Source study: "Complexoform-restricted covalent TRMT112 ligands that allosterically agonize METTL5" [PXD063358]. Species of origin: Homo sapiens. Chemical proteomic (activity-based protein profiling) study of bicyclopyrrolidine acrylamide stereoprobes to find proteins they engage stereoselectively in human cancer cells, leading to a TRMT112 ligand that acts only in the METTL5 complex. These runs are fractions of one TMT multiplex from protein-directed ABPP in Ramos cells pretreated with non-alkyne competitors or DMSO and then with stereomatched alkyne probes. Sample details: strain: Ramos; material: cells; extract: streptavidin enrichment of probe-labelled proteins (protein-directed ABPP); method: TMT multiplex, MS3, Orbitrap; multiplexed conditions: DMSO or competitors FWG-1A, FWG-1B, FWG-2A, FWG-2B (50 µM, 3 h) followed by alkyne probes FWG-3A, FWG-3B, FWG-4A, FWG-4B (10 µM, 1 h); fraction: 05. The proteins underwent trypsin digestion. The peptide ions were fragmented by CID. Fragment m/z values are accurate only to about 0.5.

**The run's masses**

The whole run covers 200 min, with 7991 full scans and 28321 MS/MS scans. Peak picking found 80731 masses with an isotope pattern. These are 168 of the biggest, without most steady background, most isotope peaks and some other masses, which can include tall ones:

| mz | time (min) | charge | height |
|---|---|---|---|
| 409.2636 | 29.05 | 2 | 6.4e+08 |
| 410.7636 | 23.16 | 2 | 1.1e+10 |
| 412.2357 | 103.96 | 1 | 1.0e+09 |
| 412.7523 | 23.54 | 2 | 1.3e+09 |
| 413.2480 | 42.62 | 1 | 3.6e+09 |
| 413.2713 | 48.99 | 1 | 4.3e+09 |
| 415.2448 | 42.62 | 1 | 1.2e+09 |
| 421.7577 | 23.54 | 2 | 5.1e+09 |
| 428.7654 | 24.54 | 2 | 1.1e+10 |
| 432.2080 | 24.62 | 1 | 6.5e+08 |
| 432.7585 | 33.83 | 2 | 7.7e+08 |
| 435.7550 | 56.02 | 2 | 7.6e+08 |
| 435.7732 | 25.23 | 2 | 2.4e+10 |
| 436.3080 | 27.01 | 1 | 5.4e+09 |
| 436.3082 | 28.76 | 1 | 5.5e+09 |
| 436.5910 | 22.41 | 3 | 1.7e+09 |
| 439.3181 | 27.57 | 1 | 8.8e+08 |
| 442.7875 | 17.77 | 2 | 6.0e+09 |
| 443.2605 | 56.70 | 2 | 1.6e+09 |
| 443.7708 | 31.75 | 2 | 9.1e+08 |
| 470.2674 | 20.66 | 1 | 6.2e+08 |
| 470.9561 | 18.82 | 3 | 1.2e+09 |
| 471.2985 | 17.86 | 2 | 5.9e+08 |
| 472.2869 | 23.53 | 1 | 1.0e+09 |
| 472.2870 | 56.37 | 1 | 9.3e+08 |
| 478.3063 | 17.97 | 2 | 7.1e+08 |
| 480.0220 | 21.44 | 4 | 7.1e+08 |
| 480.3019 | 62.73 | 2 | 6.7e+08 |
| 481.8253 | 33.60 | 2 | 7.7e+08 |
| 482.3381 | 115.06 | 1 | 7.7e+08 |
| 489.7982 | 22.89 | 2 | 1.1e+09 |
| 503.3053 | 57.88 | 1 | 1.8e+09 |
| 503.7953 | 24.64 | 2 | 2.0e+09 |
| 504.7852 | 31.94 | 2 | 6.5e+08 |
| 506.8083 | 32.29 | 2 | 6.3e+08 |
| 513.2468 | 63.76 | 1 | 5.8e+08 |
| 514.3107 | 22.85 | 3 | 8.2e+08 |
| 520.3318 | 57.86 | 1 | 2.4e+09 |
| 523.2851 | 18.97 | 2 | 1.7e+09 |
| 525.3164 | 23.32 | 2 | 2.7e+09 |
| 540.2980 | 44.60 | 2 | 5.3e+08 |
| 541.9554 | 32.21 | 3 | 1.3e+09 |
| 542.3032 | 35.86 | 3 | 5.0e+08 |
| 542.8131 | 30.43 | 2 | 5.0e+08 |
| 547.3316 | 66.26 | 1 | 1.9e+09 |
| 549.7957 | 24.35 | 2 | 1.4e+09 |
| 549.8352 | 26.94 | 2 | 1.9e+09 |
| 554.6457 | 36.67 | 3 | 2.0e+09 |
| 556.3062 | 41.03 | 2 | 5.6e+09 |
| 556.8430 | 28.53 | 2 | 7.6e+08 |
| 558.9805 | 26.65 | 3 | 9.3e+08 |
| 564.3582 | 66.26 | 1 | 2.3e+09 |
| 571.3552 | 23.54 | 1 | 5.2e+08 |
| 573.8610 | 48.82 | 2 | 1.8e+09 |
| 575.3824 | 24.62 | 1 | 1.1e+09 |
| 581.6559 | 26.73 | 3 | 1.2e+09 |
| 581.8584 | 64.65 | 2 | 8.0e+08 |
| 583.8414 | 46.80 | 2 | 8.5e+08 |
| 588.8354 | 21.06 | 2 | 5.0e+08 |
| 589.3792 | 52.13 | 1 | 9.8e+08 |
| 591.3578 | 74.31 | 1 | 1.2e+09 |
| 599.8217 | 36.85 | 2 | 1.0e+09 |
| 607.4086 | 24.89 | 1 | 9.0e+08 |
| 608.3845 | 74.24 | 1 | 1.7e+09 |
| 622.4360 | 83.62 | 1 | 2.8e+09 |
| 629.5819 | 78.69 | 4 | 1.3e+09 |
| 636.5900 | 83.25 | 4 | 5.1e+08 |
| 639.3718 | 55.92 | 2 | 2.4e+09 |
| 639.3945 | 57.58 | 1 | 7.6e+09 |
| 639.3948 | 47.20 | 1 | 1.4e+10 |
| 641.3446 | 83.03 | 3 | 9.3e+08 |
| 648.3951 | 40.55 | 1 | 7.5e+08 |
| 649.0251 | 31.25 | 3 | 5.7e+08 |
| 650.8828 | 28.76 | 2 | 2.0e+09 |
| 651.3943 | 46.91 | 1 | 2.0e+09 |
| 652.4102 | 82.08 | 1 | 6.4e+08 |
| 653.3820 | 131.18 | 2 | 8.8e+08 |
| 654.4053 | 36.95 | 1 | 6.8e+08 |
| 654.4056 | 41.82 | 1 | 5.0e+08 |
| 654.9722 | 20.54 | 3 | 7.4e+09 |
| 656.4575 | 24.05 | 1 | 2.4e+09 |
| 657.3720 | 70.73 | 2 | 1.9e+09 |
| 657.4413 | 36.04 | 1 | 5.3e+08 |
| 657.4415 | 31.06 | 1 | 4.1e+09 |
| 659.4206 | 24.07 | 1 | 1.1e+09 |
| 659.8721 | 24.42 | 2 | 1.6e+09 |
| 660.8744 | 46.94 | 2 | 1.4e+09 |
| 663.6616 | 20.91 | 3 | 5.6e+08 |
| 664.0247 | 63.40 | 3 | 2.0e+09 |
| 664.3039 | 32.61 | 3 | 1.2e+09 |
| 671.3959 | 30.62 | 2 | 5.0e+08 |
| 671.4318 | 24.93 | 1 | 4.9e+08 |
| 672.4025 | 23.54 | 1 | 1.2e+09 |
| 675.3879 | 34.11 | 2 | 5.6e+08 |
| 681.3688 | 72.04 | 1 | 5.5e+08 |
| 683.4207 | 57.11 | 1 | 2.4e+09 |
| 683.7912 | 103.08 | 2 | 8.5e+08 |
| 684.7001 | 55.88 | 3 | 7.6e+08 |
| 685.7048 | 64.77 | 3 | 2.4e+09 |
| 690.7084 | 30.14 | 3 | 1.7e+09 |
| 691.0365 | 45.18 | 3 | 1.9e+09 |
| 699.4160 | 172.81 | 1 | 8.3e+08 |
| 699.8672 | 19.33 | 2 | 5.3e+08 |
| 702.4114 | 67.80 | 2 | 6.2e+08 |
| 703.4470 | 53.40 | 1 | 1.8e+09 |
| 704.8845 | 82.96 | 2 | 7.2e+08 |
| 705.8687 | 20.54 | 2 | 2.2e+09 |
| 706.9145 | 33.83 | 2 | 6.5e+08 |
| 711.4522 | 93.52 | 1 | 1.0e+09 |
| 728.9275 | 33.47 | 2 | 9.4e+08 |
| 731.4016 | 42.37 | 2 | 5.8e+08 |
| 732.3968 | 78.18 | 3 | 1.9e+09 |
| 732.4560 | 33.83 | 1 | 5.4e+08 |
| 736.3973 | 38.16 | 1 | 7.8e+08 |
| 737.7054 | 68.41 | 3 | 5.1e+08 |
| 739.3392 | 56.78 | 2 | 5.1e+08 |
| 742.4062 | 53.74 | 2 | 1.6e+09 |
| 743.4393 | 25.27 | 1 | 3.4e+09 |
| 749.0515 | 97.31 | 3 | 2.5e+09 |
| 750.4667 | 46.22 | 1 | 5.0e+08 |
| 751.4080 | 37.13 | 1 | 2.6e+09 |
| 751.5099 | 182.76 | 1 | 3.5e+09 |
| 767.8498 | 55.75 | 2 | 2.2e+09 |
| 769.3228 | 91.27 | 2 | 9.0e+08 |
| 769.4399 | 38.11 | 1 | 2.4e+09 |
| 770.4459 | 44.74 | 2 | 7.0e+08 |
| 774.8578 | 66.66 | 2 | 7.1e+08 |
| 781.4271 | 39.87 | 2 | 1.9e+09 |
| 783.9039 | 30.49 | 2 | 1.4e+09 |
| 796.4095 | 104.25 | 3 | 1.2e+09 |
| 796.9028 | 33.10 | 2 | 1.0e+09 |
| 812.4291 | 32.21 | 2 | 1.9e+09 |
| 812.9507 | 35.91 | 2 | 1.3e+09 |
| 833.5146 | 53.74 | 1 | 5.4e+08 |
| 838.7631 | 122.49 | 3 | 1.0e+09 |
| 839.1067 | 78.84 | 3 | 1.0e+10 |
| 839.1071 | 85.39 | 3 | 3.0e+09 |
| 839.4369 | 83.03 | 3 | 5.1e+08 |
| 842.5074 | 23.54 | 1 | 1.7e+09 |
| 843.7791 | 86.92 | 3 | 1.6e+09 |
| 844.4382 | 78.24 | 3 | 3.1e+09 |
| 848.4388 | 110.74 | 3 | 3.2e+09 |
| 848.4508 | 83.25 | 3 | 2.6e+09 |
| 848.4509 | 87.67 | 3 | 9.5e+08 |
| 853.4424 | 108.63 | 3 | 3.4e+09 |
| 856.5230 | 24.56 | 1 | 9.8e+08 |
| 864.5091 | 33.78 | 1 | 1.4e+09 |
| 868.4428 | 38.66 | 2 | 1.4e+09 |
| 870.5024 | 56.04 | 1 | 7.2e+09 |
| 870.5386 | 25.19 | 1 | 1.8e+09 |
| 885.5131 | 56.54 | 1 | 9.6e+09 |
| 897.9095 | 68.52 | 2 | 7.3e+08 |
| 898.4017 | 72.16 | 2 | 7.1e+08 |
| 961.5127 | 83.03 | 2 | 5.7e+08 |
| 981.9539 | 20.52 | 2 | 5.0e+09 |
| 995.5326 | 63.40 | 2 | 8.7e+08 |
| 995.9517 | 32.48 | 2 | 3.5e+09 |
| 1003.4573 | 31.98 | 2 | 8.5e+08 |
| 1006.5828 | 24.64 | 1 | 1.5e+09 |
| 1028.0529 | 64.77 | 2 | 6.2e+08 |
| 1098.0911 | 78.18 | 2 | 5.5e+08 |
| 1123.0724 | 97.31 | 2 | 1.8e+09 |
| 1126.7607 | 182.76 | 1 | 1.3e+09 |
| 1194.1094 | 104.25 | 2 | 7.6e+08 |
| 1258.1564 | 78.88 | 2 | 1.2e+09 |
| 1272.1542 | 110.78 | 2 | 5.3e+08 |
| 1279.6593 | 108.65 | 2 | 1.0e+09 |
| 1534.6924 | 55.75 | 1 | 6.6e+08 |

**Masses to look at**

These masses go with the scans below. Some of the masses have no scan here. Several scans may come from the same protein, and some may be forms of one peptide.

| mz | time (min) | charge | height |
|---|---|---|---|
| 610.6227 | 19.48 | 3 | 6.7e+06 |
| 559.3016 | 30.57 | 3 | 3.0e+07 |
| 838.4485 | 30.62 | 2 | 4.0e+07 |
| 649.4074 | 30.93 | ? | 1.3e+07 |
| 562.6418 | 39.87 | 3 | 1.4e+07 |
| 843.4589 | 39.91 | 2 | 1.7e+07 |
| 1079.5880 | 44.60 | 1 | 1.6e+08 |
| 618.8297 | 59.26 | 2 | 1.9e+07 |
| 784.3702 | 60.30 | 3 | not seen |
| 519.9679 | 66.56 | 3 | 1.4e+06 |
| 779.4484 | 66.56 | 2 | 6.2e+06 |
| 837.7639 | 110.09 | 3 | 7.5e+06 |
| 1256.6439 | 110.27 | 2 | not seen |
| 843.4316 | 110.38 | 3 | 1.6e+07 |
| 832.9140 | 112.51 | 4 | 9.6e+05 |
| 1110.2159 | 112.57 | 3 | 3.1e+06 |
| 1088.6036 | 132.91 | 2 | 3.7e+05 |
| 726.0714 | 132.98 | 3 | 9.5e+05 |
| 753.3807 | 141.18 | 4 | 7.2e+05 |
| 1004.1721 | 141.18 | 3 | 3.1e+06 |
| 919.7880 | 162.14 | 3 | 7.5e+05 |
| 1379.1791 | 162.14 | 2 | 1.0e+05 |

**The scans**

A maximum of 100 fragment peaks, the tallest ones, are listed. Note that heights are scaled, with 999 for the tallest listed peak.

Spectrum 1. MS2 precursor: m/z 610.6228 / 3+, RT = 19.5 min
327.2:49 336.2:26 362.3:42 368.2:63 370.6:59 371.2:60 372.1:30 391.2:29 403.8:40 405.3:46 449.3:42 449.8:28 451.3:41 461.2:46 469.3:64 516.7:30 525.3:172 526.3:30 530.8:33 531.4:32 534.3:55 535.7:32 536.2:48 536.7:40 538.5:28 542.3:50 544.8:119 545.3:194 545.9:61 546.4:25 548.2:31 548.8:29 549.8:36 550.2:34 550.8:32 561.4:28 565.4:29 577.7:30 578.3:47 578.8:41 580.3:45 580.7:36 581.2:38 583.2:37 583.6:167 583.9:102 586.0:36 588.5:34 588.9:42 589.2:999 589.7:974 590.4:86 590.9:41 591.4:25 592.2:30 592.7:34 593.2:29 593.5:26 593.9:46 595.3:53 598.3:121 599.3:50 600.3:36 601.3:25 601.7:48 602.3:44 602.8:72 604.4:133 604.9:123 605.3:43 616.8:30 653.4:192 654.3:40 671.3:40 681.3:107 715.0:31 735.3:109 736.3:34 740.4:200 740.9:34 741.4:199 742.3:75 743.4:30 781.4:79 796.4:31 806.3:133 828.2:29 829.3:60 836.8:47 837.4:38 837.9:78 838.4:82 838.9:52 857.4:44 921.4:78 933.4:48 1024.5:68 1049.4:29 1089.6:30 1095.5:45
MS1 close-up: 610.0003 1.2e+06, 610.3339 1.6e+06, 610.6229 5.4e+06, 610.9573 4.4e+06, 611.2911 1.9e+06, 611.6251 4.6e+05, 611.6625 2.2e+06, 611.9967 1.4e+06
Explained peaks:
| m/z | ion |
|---|---|
| 469.3 | y3 |
| 598.3 | y4 |
| 735.3 | y5 |
| 806.3 | y6 |
| 921.4 | y7 |
| 1049.4 | y8 |
| 589.2 | y9(2+) |
| 362.3 | b1 |
| 525.3 | b2 |
| 781.4 | b4 |
| 1024.5 | b6 |
| 1095.5 | b7 |
| 681.3 | b9(2+) |
| 653.4 | b3 or y10(2+) |
| 604.9 | precursor-18(3+) |
| 526.3 | b2 iso1 |
| 599.3 | y4 iso1 |
| 736.3 | y5 iso1 |
Candidates, best first:
- [TMTpro]-GYQQQDAHEFM[Oxidation]R (99%)
Protein: Ubiquitin carboxyl-terminal hydrolase 3 (USP3, Q9Y6I4)

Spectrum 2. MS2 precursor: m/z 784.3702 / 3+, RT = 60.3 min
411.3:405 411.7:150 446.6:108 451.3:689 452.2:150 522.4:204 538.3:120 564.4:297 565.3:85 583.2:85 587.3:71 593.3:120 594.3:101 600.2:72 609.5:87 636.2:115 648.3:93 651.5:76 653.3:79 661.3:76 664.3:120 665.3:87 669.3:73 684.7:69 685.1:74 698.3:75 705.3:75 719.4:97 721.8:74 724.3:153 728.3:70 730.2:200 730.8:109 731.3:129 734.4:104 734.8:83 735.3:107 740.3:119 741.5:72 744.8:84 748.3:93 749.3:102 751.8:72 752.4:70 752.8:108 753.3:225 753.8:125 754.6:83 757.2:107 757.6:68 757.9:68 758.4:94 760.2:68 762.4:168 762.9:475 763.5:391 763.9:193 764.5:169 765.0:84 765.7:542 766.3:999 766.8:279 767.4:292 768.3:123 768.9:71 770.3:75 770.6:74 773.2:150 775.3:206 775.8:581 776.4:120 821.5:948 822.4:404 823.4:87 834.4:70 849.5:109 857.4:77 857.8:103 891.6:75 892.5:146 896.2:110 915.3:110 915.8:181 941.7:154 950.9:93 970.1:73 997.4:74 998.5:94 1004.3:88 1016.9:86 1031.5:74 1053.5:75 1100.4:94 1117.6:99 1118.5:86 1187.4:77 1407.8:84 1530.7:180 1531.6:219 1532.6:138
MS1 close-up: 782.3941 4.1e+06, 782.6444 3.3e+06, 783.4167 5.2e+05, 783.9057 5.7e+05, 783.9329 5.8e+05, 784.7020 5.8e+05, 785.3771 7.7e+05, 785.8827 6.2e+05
Explained peaks:
| m/z | ion |
|---|---|
| 451.3 | y1 |
| 522.4 | y2 |
| 609.5 | y3 |
| 724.3 | y4 |
| 821.5 | y5 |
| 411.3 | y5(2+) |
| 892.5 | y6 |
| 763.5 | y12(2+) |
| 730.2 | b12(2+) |
| 1530.7 | b13 |
| 765.7 | b13(2+) |
| 915.8 | b16(2+) |
| 950.9 | b17(2+) |
| 452.2 | y1 iso1 |
| 822.4 | y5 iso1 |
Candidates, best first:
- [Acetyl]-M[Oxidation]EC[Carbamidomethyl]PHLSSSVC[Carbamidomethyl]IAPDSAK[TMTpro] (99%)
Protein: Ubiquitin carboxyl-terminal hydrolase 3 (USP3, Q9Y6I4)

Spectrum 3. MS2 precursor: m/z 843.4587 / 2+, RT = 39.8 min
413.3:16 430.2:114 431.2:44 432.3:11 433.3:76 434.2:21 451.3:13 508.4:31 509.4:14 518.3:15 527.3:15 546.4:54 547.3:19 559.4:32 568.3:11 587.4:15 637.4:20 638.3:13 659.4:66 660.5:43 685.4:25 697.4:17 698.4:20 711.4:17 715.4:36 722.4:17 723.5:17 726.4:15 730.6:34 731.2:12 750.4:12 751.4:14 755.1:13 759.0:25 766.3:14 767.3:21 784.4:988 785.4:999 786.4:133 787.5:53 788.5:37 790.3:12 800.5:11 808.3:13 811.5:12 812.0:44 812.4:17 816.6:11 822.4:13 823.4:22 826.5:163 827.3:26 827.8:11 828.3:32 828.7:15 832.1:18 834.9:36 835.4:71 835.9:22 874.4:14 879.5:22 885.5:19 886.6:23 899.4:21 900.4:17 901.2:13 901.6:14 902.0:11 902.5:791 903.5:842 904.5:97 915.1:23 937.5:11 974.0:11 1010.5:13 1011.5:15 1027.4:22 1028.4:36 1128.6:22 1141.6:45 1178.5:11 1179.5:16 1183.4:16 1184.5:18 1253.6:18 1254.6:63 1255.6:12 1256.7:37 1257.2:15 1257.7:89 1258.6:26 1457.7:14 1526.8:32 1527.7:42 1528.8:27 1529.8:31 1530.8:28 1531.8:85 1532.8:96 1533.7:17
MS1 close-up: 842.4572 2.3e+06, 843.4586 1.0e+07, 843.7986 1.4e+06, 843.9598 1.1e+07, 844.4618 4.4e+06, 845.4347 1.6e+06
Explained peaks:
| m/z | ion |
|---|---|
| 430.2 | y4 |
| 559.4 | y5 |
| 784.4 | y7 |
| 899.4 | y8 |
| 433.3 | b1 |
| 546.4 | b2 |
| 659.4 | b3 |
| 787.5 | b4 |
| 902.5 | b5 |
| 1256.7 | b8 |
| 767.3 | y7-17 |
| 431.2 | y4 iso1 |
| 434.2 | b1 iso1 |
| 547.3 | b2 iso1 |
Candidates, best first:
- [TMTpro]-QLLQDPQEPSAR (99%)
Protein: rRNA methyltransferase 1, mitochondrial (MRM1, Q6IN84)

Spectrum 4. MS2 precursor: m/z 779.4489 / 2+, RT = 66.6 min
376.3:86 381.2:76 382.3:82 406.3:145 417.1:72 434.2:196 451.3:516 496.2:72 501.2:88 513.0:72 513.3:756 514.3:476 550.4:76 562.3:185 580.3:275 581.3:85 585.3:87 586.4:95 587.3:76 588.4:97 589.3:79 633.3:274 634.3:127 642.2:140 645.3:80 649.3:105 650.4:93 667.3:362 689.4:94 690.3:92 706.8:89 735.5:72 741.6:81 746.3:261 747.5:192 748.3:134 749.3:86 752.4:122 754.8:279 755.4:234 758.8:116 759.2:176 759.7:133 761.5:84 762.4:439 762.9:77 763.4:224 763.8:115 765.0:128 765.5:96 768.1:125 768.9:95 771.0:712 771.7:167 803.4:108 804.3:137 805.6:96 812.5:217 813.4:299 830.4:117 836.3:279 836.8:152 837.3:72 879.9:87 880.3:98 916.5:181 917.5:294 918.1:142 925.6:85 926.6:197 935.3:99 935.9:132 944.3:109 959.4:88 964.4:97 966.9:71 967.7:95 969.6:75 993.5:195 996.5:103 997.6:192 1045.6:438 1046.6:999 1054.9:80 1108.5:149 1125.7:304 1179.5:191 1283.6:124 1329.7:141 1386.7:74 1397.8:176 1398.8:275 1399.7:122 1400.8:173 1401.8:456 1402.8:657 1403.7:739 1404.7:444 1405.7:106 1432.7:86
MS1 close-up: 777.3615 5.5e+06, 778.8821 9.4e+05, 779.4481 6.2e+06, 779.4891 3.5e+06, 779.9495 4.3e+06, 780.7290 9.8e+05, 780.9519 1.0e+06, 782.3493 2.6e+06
Explained peaks:
| m/z | ion |
|---|---|
| 513.3 | y5 |
| 642.2 | y6 |
| 755.4 | y7 |
| 812.5 | y8 |
| 925.6 | y9 |
| 996.5 | y10 |
| 434.2 | b1 |
| 562.3 | b2 |
| 633.3 | b3 |
| 803.4 | b5 |
| 916.5 | b6 |
| 1045.6 | b7 |
| 496.2 | y5-17 |
| 406.3 | a1 |
| 634.3 | b3 iso1 |
Candidates, best first:
- [TMTpro]-EQALGLEPALGR (99%)
Protein: Hormone-sensitive lipase (LIPE, Q05469)

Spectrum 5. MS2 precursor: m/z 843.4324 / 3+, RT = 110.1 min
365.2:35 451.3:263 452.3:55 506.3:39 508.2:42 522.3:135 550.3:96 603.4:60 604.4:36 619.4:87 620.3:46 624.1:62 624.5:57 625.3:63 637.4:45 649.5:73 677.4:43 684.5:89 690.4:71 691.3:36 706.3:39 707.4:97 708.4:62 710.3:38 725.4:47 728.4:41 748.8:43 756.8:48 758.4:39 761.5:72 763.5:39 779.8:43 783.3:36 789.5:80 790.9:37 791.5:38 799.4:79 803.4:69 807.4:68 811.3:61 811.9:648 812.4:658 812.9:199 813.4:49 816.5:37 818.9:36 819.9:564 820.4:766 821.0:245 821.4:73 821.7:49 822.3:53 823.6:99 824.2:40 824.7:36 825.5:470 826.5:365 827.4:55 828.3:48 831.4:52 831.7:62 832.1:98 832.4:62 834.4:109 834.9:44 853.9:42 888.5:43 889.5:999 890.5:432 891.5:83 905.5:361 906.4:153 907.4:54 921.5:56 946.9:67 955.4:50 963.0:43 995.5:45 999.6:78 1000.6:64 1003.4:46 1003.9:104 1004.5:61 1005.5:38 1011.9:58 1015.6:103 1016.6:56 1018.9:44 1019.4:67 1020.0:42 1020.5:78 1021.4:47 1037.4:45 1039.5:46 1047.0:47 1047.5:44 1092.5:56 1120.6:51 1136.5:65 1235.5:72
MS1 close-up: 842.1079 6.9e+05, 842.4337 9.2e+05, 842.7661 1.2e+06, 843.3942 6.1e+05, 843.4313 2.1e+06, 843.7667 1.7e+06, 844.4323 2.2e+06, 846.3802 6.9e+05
Explained peaks: -
Candidates, best first: no peptide assigned

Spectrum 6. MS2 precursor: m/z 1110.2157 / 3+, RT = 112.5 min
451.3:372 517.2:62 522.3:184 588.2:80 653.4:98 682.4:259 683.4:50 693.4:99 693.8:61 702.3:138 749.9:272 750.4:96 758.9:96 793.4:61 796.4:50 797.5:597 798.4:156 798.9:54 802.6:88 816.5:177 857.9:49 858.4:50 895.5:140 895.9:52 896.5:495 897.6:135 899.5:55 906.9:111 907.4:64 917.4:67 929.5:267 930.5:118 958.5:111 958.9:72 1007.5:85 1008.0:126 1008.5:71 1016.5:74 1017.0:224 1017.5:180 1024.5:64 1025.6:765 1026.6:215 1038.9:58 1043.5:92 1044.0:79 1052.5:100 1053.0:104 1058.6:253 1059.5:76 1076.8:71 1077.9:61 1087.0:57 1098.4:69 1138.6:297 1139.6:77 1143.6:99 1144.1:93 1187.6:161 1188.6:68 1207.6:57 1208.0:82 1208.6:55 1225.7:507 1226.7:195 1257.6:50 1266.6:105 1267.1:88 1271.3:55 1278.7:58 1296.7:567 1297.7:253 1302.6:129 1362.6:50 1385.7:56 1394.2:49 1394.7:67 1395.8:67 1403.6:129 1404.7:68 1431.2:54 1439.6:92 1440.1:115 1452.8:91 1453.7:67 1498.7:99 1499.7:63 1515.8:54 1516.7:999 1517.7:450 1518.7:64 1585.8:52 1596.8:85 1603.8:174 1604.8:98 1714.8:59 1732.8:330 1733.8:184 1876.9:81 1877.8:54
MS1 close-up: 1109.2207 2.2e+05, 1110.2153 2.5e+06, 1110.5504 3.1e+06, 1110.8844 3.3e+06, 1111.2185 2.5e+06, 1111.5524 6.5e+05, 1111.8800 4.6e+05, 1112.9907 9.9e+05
Explained peaks:
| m/z | ion |
|---|---|
| 451.3 | y1 |
| 522.3 | y2 |
| 682.4 | y3 |
| 797.5 | y4 |
| 896.5 | y5 |
| 1025.6 | y6 |
| 1138.6 | y7 |
| 1225.7 | y8 |
| 1296.7 | y9 |
| 1395.8 | y10 |
| 1452.8 | y11 |
| 1596.8 | y13 |
| 798.9 | y13(2+) |
| 906.9 | y15(2+) |
| 653.4 | b4 |
| 816.5 | b5 |
| 929.5 | b6 |
| 1058.6 | b7 |
| 1187.6 | b8 |
| 1302.6 | b9 |
| 1403.6 | b10 |
| 1516.7 | b11 |
| 758.9 | b11(2+) |
| 1603.8 | b12 |
| 802.6 | b12(2+) |
| 1732.8 | b13 |
| 895.5 | b14(2+) |
| 1876.9 | b15 |
| 1017.0 | b17(2+) |
| 1053.0 | b18(2+) |
| 1266.6 | b22(2+) |
| 1207.6 | y8-18 |
| 1278.7 | y9-18 |
| 1385.7 | b10-18 |
| 1498.7 | b11-18 |
| 1585.8 | b12-18 |
| 1714.8 | b13-18 |
| 958.5 | b16-18(2+) |
| 1008.0 | b17-18(2+) |
| 1043.5 | b18-18(2+) |
| 1087.0 | b19-18(2+) |
| 1143.6 | b20-18(2+) |
| 1439.6 | b25(2+) or y24-18(2+) |
| 683.4 | y3 iso1 |
| 897.6 | y5 iso1 |
| 930.5 | b6 iso1 |
| 1026.6 | y6 iso1 |
| 1059.5 | b7 iso1 |
| 1139.6 | y7 iso1 |
| 1188.6 | b8 iso1 |
| 1226.7 | y8 iso1 |
| 1297.7 | y9 iso1 |
| 1404.7 | b10 iso1 |
| 1453.7 | y11 iso1 |
| 1499.7 | b11-18 iso1 |
| 1517.7 | b11 iso1 |
| 1604.8 | b12 iso1 |
| 1733.8 | b13 iso1 |
| 1877.8 | b15 iso1 |
Candidates, best first:
- [TMTpro]-AGGYYLEEDTLSEGSGVASLEVDC[Carbamidomethyl]AK[TMTpro] (99%)
Protein: Rho GTPase-activating protein 30 (ARHGAP30, Q7Z6I6)

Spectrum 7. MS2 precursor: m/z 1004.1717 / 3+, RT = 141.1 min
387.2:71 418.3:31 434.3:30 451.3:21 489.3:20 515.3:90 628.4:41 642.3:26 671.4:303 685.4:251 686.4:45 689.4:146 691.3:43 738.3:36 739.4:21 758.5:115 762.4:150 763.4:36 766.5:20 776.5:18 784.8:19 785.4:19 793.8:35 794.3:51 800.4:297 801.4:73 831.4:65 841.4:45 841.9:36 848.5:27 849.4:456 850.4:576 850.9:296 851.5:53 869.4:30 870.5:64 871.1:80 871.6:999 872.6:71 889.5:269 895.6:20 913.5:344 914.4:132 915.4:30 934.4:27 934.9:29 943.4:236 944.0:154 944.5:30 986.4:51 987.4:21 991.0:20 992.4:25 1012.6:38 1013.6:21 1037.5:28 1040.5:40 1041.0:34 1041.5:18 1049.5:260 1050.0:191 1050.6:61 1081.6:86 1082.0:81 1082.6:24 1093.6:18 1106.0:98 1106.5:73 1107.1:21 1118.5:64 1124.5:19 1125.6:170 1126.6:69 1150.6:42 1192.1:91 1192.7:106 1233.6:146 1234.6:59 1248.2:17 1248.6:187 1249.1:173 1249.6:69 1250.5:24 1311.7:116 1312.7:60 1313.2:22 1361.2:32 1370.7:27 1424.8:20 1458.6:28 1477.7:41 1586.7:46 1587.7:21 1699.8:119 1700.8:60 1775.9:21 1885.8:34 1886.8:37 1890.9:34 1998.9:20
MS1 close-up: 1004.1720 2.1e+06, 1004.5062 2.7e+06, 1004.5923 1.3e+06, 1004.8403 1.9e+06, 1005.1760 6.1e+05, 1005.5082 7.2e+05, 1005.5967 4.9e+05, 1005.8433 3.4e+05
Explained peaks:
| m/z | ion |
|---|---|
| 387.2 | y3 |
| 515.3 | y4 |
| 628.4 | y5 |
| 685.4 | y6 |
| 800.4 | y7 |
| 913.5 | y8 |
| 1012.6 | y9 |
| 1125.6 | y10 |
| 1311.7 | y11 |
| 1424.8 | y12 |
| 889.5 | y15(2+) |
| 1081.6 | y19(2+) |
| 434.3 | b1 |
| 691.3 | b4 |
| 762.4 | b5 |
| 849.4 | b6 |
| 1118.5 | b9 |
| 1233.6 | b10 |
| 1458.6 | b12 |
| 1586.7 | b13 |
| 793.8 | b13(2+) |
| 1699.8 | b14 |
| 850.4 | b14(2+) |
| 1885.8 | b15 |
| 943.4 | b15(2+) |
| 1998.9 | b16 |
| 1049.5 | b17(2+) |
| 1106.0 | b18(2+) |
| 1192.1 | b20(2+) |
| 1248.6 | b21(2+) |
| 895.6 | y8-18 |
| 831.4 | b6-18 |
| 1040.5 | b17-18(2+) |
| 1361.2 | b23-18(2+) |
| 686.4 | y6 iso1 |
| 763.4 | b5 iso1 |
| 801.4 | y7 iso1 |
| 914.4 | y8 iso1 |
| 1013.6 | y9 iso1 |
| 1126.6 | y10 iso1 |
| 1234.6 | b10 iso1 |
| 1587.7 | b13 iso1 |
| 1700.8 | b14 iso1 |
| 1886.8 | b15 iso1 |
Candidates, best first:
- [TMTpro]-EAGEASPGDDPQQLWLVLDGIQDPR (99%)
Protein: rRNA methyltransferase 1, mitochondrial (MRM1, Q6IN84)

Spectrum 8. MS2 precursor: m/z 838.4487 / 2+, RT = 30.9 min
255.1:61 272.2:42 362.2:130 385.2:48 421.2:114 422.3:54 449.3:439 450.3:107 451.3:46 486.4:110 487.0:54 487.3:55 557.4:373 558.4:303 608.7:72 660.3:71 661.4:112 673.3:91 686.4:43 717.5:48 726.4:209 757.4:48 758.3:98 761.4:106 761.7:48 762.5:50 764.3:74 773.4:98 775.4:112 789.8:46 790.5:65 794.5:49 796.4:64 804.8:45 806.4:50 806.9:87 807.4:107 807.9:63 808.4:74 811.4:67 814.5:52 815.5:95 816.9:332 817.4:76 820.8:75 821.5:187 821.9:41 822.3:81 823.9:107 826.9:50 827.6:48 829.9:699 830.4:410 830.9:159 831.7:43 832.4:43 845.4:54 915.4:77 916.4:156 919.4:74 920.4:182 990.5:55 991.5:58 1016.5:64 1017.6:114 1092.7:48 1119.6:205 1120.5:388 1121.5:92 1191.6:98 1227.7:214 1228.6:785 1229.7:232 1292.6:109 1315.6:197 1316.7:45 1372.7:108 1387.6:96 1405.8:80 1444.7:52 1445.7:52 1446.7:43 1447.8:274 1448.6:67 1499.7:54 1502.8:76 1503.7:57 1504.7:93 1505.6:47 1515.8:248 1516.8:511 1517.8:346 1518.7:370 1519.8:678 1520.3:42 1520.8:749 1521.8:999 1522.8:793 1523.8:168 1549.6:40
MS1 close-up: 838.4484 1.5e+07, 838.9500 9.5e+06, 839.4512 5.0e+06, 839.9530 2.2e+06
Explained peaks:
| m/z | ion |
|---|---|
| 272.2 | y2 |
| 385.2 | y3 |
| 486.4 | y4 |
| 557.4 | y5 |
| 686.4 | y6 |
| 757.4 | y7 |
| 915.4 | y9 |
| 1016.5 | y10 |
| 1227.7 | y12 |
| 362.2 | b1 |
| 449.3 | b2 |
| 660.3 | b4 |
| 761.4 | b5 |
| 832.4 | b6 |
| 919.4 | b7 |
| 990.5 | b8 |
| 1119.6 | b9 |
| 255.1 | y2-17 |
| 827.6 | y8-17 |
| 814.5 | b6-18 |
| 815.5 | b6-17 |
| 1387.6 | b12-17 |
| 421.2 | a2 |
| 830.4 | precursor-17(2+) |
| 450.3 | b2 iso1 |
Candidates, best first:
- [TMTpro]-GSPNTASAEATLPR (99%)
Protein: Integrator complex assembly factor BRAT1 (BRAT1, Q6PJG6)

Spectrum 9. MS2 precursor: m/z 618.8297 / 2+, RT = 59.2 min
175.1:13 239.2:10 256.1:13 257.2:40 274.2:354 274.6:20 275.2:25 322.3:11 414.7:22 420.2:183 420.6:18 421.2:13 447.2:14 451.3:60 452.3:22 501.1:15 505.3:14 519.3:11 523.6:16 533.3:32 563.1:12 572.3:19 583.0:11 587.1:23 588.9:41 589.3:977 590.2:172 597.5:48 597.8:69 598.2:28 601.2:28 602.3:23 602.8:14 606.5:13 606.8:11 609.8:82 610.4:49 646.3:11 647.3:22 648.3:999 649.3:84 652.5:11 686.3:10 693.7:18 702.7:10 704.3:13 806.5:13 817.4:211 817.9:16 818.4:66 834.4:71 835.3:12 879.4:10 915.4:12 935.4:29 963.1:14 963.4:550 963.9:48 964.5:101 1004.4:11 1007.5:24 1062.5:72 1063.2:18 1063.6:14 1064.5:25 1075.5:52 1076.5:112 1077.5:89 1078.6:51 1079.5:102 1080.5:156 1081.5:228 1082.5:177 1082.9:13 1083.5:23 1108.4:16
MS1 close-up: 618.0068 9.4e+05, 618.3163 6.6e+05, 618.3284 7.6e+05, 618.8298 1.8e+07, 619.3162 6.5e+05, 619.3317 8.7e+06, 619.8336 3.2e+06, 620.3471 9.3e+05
Explained peaks:
| m/z | ion |
|---|---|
| 274.2 | y2 |
| 589.3 | y4 |
| 817.4 | y6 |
| 420.2 | b1 |
| 533.3 | b2 |
| 648.3 | b3 |
| 834.4 | b4 |
| 963.4 | b5 |
| 1062.5 | b6 |
| 257.2 | y2-17 |
| 935.4 | a5 |
| 609.8 | precursor-18(2+) |
| 590.2 | y4 iso1 |
| 649.3 | b3 iso1 |
| 835.3 | b4 iso1 |
Candidates, best first:
- [TMTpro]-DLDWEVR (99%)
Protein: Integrator complex assembly factor BRAT1 (BRAT1, Q6PJG6)

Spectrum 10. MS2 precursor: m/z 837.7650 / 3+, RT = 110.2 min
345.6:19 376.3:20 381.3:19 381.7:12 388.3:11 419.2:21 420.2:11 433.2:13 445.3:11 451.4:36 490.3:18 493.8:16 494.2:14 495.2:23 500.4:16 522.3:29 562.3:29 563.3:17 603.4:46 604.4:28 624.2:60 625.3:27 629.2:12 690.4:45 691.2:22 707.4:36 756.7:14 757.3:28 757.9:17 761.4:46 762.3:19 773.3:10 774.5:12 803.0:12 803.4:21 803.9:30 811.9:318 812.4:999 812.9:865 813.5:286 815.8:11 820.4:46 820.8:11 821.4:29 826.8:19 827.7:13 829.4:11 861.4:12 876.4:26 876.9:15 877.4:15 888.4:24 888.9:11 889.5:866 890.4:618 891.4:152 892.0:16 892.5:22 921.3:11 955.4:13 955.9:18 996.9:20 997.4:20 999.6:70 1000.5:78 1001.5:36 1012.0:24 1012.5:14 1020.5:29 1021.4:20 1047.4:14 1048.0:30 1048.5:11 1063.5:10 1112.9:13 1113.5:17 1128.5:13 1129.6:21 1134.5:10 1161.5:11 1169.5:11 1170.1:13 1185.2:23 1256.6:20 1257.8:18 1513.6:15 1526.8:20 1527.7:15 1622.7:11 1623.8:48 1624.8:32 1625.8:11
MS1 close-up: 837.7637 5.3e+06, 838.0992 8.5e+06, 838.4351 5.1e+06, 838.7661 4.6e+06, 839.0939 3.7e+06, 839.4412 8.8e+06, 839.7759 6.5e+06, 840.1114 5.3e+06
Explained peaks:
| m/z | ion |
|---|---|
| 419.2 | y3 |
| 603.4 | y5 |
| 999.6 | y9 |
| 1256.6 | y11 |
| 812.4 | y15(2+) |
| 876.4 | y16(2+) |
| 376.3 | b1 |
| 562.3 | b3 |
| 690.4 | b4 |
| 761.4 | b5 |
| 889.5 | b6 |
| 691.2 | b4 iso1 |
| 762.3 | b5 iso1 |
| 890.4 | b6 iso1 |
| 1257.8 | y11 iso1 |
Candidates, best first:
- [TMTpro]-AGEQAQPPGDQEPEAVLAMLR (99%)
Protein: Integrator complex assembly factor BRAT1 (BRAT1, Q6PJG6)

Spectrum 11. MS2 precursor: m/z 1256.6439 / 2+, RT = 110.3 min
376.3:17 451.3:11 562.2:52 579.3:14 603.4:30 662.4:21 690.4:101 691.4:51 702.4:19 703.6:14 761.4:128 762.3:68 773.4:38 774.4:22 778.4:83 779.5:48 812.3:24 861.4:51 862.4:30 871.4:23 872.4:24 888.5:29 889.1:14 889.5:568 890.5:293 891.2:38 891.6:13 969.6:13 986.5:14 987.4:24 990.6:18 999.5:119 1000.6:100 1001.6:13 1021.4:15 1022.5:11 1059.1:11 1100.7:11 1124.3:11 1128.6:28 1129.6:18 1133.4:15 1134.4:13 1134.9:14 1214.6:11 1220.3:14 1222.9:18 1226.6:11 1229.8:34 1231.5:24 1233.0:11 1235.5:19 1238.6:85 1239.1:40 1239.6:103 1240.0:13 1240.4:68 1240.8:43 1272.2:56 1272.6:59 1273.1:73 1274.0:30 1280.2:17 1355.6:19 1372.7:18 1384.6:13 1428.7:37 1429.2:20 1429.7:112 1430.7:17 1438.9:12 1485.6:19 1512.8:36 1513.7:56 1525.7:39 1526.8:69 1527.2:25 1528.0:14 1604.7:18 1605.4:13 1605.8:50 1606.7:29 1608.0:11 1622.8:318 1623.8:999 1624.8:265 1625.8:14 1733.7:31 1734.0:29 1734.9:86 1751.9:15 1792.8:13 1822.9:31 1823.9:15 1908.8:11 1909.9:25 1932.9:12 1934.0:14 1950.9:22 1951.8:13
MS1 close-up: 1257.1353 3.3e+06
Relative to scan 10, the neutral mass is about 1.00 Da heavier. Shared peaks include scan 10's b3, b4, b5, b6, y5 and y9.
Explained peaks:
| m/z | ion |
|---|---|
| 603.4 | y5 |
| 702.4 | y6 |
| 773.4 | y7 |
| 999.5 | y9 |
| 1128.6 | y10 |
| 1429.7 | y13 |
| 1526.8 | y14 |
| 1623.8 | y15 |
| 1822.9 | y17 |
| 1950.9 | y18 |
| 562.2 | b3 |
| 690.4 | b4 |
| 761.4 | b5 |
| 889.5 | b6 |
| 1384.6 | b11 |
| 1513.7 | b12 |
| 1909.9 | b16 |
| 1239.6 | y11-18 |
| 1605.8 | y15-18 |
| 1734.9 | y16-17 |
| 871.4 | b6-18 |
| 872.4 | b6-17 |
| 1238.6 | b10-17 |
| 662.4 | a4 |
| 861.4 | a6 |
| 691.4 | b4 iso1 |
| 762.3 | b5 iso1 |
| 774.4 | y7 iso1 |
| 890.5 | b6 iso1 |
| 1129.6 | y10 iso1 |
| 1430.7 | y13 iso1 |
| 1624.8 | y15 iso1 |
| 1823.9 | y17 iso1 |
| 1951.8 | y18 iso1 |
Candidates, best first:
- [TMTpro]-AGEQAQPPGDQ[Deamidated]EPEAVLAMLR (90%)
Protein: Integrator complex assembly factor BRAT1 (BRAT1, Q6PJG6)

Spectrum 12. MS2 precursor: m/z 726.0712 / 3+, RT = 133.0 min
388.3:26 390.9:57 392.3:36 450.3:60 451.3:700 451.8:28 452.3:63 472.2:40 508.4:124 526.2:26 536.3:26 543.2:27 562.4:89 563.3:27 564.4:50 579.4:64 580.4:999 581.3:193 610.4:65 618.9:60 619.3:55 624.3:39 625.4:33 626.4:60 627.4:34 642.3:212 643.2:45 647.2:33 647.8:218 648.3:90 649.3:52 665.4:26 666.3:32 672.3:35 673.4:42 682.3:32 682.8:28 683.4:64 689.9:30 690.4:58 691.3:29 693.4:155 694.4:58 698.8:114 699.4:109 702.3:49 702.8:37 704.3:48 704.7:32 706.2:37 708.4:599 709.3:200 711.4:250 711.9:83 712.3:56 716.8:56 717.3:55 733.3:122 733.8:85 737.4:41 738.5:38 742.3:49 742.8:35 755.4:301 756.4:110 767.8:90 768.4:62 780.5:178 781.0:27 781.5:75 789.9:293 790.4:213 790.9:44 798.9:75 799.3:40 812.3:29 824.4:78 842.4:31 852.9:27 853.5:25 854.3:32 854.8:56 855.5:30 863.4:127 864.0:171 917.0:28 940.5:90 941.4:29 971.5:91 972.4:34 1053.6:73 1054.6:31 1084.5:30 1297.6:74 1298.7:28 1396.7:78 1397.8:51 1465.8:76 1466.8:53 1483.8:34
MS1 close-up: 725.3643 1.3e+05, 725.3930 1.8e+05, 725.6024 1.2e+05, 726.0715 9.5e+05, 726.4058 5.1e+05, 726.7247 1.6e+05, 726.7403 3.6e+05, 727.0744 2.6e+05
Explained peaks:
| m/z | ion |
|---|---|
| 451.3 | y1 |
| 580.4 | y2 |
| 693.4 | y3 |
| 780.5 | y4 |
| 618.9 | y8(2+) |
| 682.8 | y9(2+) |
| 711.4 | y10(2+) |
| 767.8 | y11(2+) |
| 824.4 | y12(2+) |
| 917.0 | y14(2+) |
| 472.2 | b4 |
| 642.3 | b6 |
| 755.4 | b7 |
| 940.5 | b9 |
| 1053.6 | b10 |
| 1297.6 | b12 |
| 1396.7 | b13 |
| 698.8 | b13(2+) |
| 1483.8 | b14 |
| 742.3 | b14(2+) |
| 798.9 | b15(2+) |
| 863.4 | b16(2+) |
| 624.3 | b6-18 |
| 737.4 | b7-18 |
| 1465.8 | b14-18 |
| 733.3 | b14-18(2+) |
| 789.9 | b15-18(2+) |
| 562.4 | y2-18 or y7(2+) |
| 581.3 | y2 iso1 |
| 643.2 | b6 iso1 |
| 694.4 | y3 iso1 |
| 756.4 | b7 iso1 |
| 941.4 | b9 iso1 |
| 1054.6 | b10 iso1 |
| 1298.7 | b12 iso1 |
| 1397.8 | b13 iso1 |
Candidates, best first:
- TELQGLIGQLDEVSLEK[TMTpro] (99%)
Protein: BAG family molecular chaperone regulator 5 (BAG5, Q9UL15)

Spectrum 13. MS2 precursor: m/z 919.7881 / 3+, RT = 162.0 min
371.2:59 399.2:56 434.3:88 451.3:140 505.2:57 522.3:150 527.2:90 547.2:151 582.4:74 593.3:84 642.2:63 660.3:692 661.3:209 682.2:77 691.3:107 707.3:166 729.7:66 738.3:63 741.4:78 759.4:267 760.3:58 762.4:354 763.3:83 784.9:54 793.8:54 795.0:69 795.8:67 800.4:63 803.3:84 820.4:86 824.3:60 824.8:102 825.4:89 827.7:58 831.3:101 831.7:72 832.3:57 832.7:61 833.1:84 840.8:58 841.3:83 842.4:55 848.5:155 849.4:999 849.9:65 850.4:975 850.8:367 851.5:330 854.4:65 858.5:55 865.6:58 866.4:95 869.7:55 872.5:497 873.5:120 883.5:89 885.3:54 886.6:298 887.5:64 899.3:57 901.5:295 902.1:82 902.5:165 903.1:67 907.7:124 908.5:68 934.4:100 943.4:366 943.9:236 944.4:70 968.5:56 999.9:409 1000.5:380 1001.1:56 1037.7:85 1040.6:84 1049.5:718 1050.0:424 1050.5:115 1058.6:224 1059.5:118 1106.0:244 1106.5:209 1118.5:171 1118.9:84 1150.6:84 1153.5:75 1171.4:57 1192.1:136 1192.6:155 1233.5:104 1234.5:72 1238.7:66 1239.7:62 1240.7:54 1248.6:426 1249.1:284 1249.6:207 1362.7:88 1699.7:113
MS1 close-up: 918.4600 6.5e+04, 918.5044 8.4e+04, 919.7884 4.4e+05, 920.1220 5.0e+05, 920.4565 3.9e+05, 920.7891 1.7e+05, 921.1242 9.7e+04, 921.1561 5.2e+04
Against scan 7, this peptide measures about 253.15 Da lighter. Recurring here: that scan's b13(2+), b14, b14(2+), b15(2+), b17(2+), b18(2+), b20(2+) and b21(2+). Moved by the same mass: scan 7's y7 to 547.2 (y5 here), y8 to 660.3 (y6 here), y9 to 759.4 (y7 here), y10 to 872.5 (y8 here), y11 to 1058.6 (y9 here).
Explained peaks:
| m/z | ion |
|---|---|
| 547.2 | y5 |
| 660.3 | y6 |
| 759.4 | y7 |
| 872.5 | y8 |
| 1058.6 | y9 |
| 434.3 | b1 |
| 505.2 | b2 |
| 691.3 | b4 |
| 762.4 | b5 |
| 849.4 | b6 |
| 1118.5 | b9 |
| 1233.5 | b10 |
| 793.8 | b13(2+) |
| 1699.7 | b14 |
| 850.8 | b14(2+) |
| 943.4 | b15(2+) |
| 999.9 | b16(2+) |
| 1049.5 | b17(2+) |
| 1106.0 | b18(2+) |
| 1192.6 | b20(2+) |
| 1248.6 | b21(2+) |
| 741.4 | y7-18 |
| 854.4 | y8-18 |
| 784.9 | b13-18(2+) |
| 1040.6 | y9-18 or b17-18(2+) |
| 661.3 | y6 iso1 |
| 760.3 | y7 iso1 |
| 763.3 | b5 iso1 |
| 873.5 | y8 iso1 |
| 1059.5 | y9 iso1 |
| 1234.5 | b10 iso1 |
Candidates, best first:
- [TMTpro]-EAGEASPGDDPQQLWLVLDGIQD (99%)
Protein: rRNA methyltransferase 1, mitochondrial (MRM1, Q6IN84)

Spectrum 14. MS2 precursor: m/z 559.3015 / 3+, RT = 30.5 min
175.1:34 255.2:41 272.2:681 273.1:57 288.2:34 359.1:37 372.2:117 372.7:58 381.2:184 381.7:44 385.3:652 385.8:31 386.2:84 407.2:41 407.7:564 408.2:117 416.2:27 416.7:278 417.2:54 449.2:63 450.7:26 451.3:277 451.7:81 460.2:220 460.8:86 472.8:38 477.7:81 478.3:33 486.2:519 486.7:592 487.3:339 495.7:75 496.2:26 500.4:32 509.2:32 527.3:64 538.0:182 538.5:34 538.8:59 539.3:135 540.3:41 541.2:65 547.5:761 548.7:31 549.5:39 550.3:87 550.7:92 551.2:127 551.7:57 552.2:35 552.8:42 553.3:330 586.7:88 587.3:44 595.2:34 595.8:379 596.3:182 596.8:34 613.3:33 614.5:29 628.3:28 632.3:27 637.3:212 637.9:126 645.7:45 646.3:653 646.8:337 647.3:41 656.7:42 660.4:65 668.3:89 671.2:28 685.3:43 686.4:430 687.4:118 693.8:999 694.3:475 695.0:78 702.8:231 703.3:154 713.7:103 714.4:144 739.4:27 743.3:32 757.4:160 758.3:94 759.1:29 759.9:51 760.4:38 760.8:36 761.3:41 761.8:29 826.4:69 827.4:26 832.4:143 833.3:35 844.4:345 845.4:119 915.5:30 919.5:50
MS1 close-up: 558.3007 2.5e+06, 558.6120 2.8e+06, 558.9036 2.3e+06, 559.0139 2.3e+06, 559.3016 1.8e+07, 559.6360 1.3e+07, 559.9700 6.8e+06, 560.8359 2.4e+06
Same neutral mass as scan 8, at another charge and at about the same time. The peaks in common include that scan's b6, b7, y2, y3, y4, y6, y7 and y9.
Explained peaks:
| m/z | ion |
|---|---|
| 175.1 | y1 |
| 272.2 | y2 |
| 385.3 | y3 |
| 486.2 | y4 |
| 686.4 | y6 |
| 757.4 | y7 |
| 844.4 | y8 |
| 915.5 | y9 |
| 660.4 | b4 |
| 832.4 | b6 |
| 919.5 | b7 |
| 460.2 | b7(2+) |
| 595.8 | b10(2+) |
| 646.3 | b11(2+) |
| 702.8 | b12(2+) |
| 539.3 | y5-18 |
| 668.3 | y6-18 |
| 451.3 | b7-18(2+) |
| 486.7 | b8-18(2+) |
| 551.2 | b9-18(2+) |
| 637.3 | b11-18(2+) |
| 693.8 | b12-18(2+) |
| 553.3 | precursor-18(3+) |
| 687.4 | y6 iso1 |
| 758.3 | y7 iso1 |
| 833.3 | b6 iso1 |
| 845.4 | y8 iso1 |
Candidates, best first:
- [TMTpro]-GSPNTASAEATLPR (99%)
Protein: Integrator complex assembly factor BRAT1 (BRAT1, Q6PJG6)

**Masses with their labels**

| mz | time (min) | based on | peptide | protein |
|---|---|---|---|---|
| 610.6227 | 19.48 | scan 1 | [TMTpro]-GYQQQDAHEFM[Oxidation]R | USP3 |
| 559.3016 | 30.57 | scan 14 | [TMTpro]-GSPNTASAEATLPR | BRAT1 |
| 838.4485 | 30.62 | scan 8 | [TMTpro]-GSPNTASAEATLPR | BRAT1 |
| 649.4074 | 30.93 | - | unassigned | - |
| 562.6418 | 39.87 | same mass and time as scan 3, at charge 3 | [TMTpro]-QLLQDPQEPSAR | MRM1 |
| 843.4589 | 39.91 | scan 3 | [TMTpro]-QLLQDPQEPSAR | MRM1 |
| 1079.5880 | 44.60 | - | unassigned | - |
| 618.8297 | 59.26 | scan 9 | [TMTpro]-DLDWEVR | BRAT1 |
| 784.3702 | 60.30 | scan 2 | [Acetyl]-M[Oxidation]EC[Carbamidomethyl]PHLSSSVC[Carbamidomethyl]IAPDSAK[TMTpro] | USP3 |
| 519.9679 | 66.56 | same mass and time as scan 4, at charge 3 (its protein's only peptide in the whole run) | [TMTpro]-EQALGLEPALGR | LIPE (rests on one peptide) |
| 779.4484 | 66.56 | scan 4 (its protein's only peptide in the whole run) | [TMTpro]-EQALGLEPALGR | LIPE (rests on one peptide) |
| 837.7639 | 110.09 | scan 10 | [TMTpro]-AGEQAQPPGDQEPEAVLAMLR | BRAT1 |
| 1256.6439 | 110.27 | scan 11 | [TMTpro]-AGEQAQPPGDQ[Deamidated]EPEAVLAMLR | BRAT1 |
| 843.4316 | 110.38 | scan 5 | unassigned | - |
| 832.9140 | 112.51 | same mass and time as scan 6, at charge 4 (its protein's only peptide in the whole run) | [TMTpro]-AGGYYLEEDTLSEGSGVASLEVDC[Carbamidomethyl]AK[TMTpro] | ARHGAP30 (rests on one peptide) |
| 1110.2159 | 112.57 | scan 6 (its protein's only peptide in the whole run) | [TMTpro]-AGGYYLEEDTLSEGSGVASLEVDC[Carbamidomethyl]AK[TMTpro] | ARHGAP30 (rests on one peptide) |
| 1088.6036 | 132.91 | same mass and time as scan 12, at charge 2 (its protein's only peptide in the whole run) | TELQGLIGQLDEVSLEK[TMTpro] | BAG5 (rests on one peptide) |
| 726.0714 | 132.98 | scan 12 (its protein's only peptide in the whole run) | TELQGLIGQLDEVSLEK[TMTpro] | BAG5 (rests on one peptide) |
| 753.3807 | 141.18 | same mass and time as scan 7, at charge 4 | [TMTpro]-EAGEASPGDDPQQLWLVLDGIQDPR | MRM1 |
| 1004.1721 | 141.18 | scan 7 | [TMTpro]-EAGEASPGDDPQQLWLVLDGIQDPR | MRM1 |
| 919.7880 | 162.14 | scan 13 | [TMTpro]-EAGEASPGDDPQQLWLVLDGIQD | MRM1 |
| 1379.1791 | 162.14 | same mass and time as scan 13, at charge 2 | [TMTpro]-EAGEASPGDDPQQLWLVLDGIQD | MRM1 |

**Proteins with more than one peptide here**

- Scans 1 and 2: 2 peptides of Ubiquitin carboxyl-terminal hydrolase 3 (USP3, Q9Y6I4). These scans cover residues 1-18 and 255-266 of its 520 residues.
- Scans 3, 7 and 13: 3 peptides of rRNA methyltransferase 1, mitochondrial (MRM1, Q6IN84). These scans cover residues 133-157 and 318-329 of its 353 residues.
- Scans 8, 9, 10, 11 and 14: 3 peptides of Integrator complex assembly factor BRAT1 (BRAT1, Q6PJG6). These scans cover residues 645-651, 741-754 and 757-777 of its 821 residues.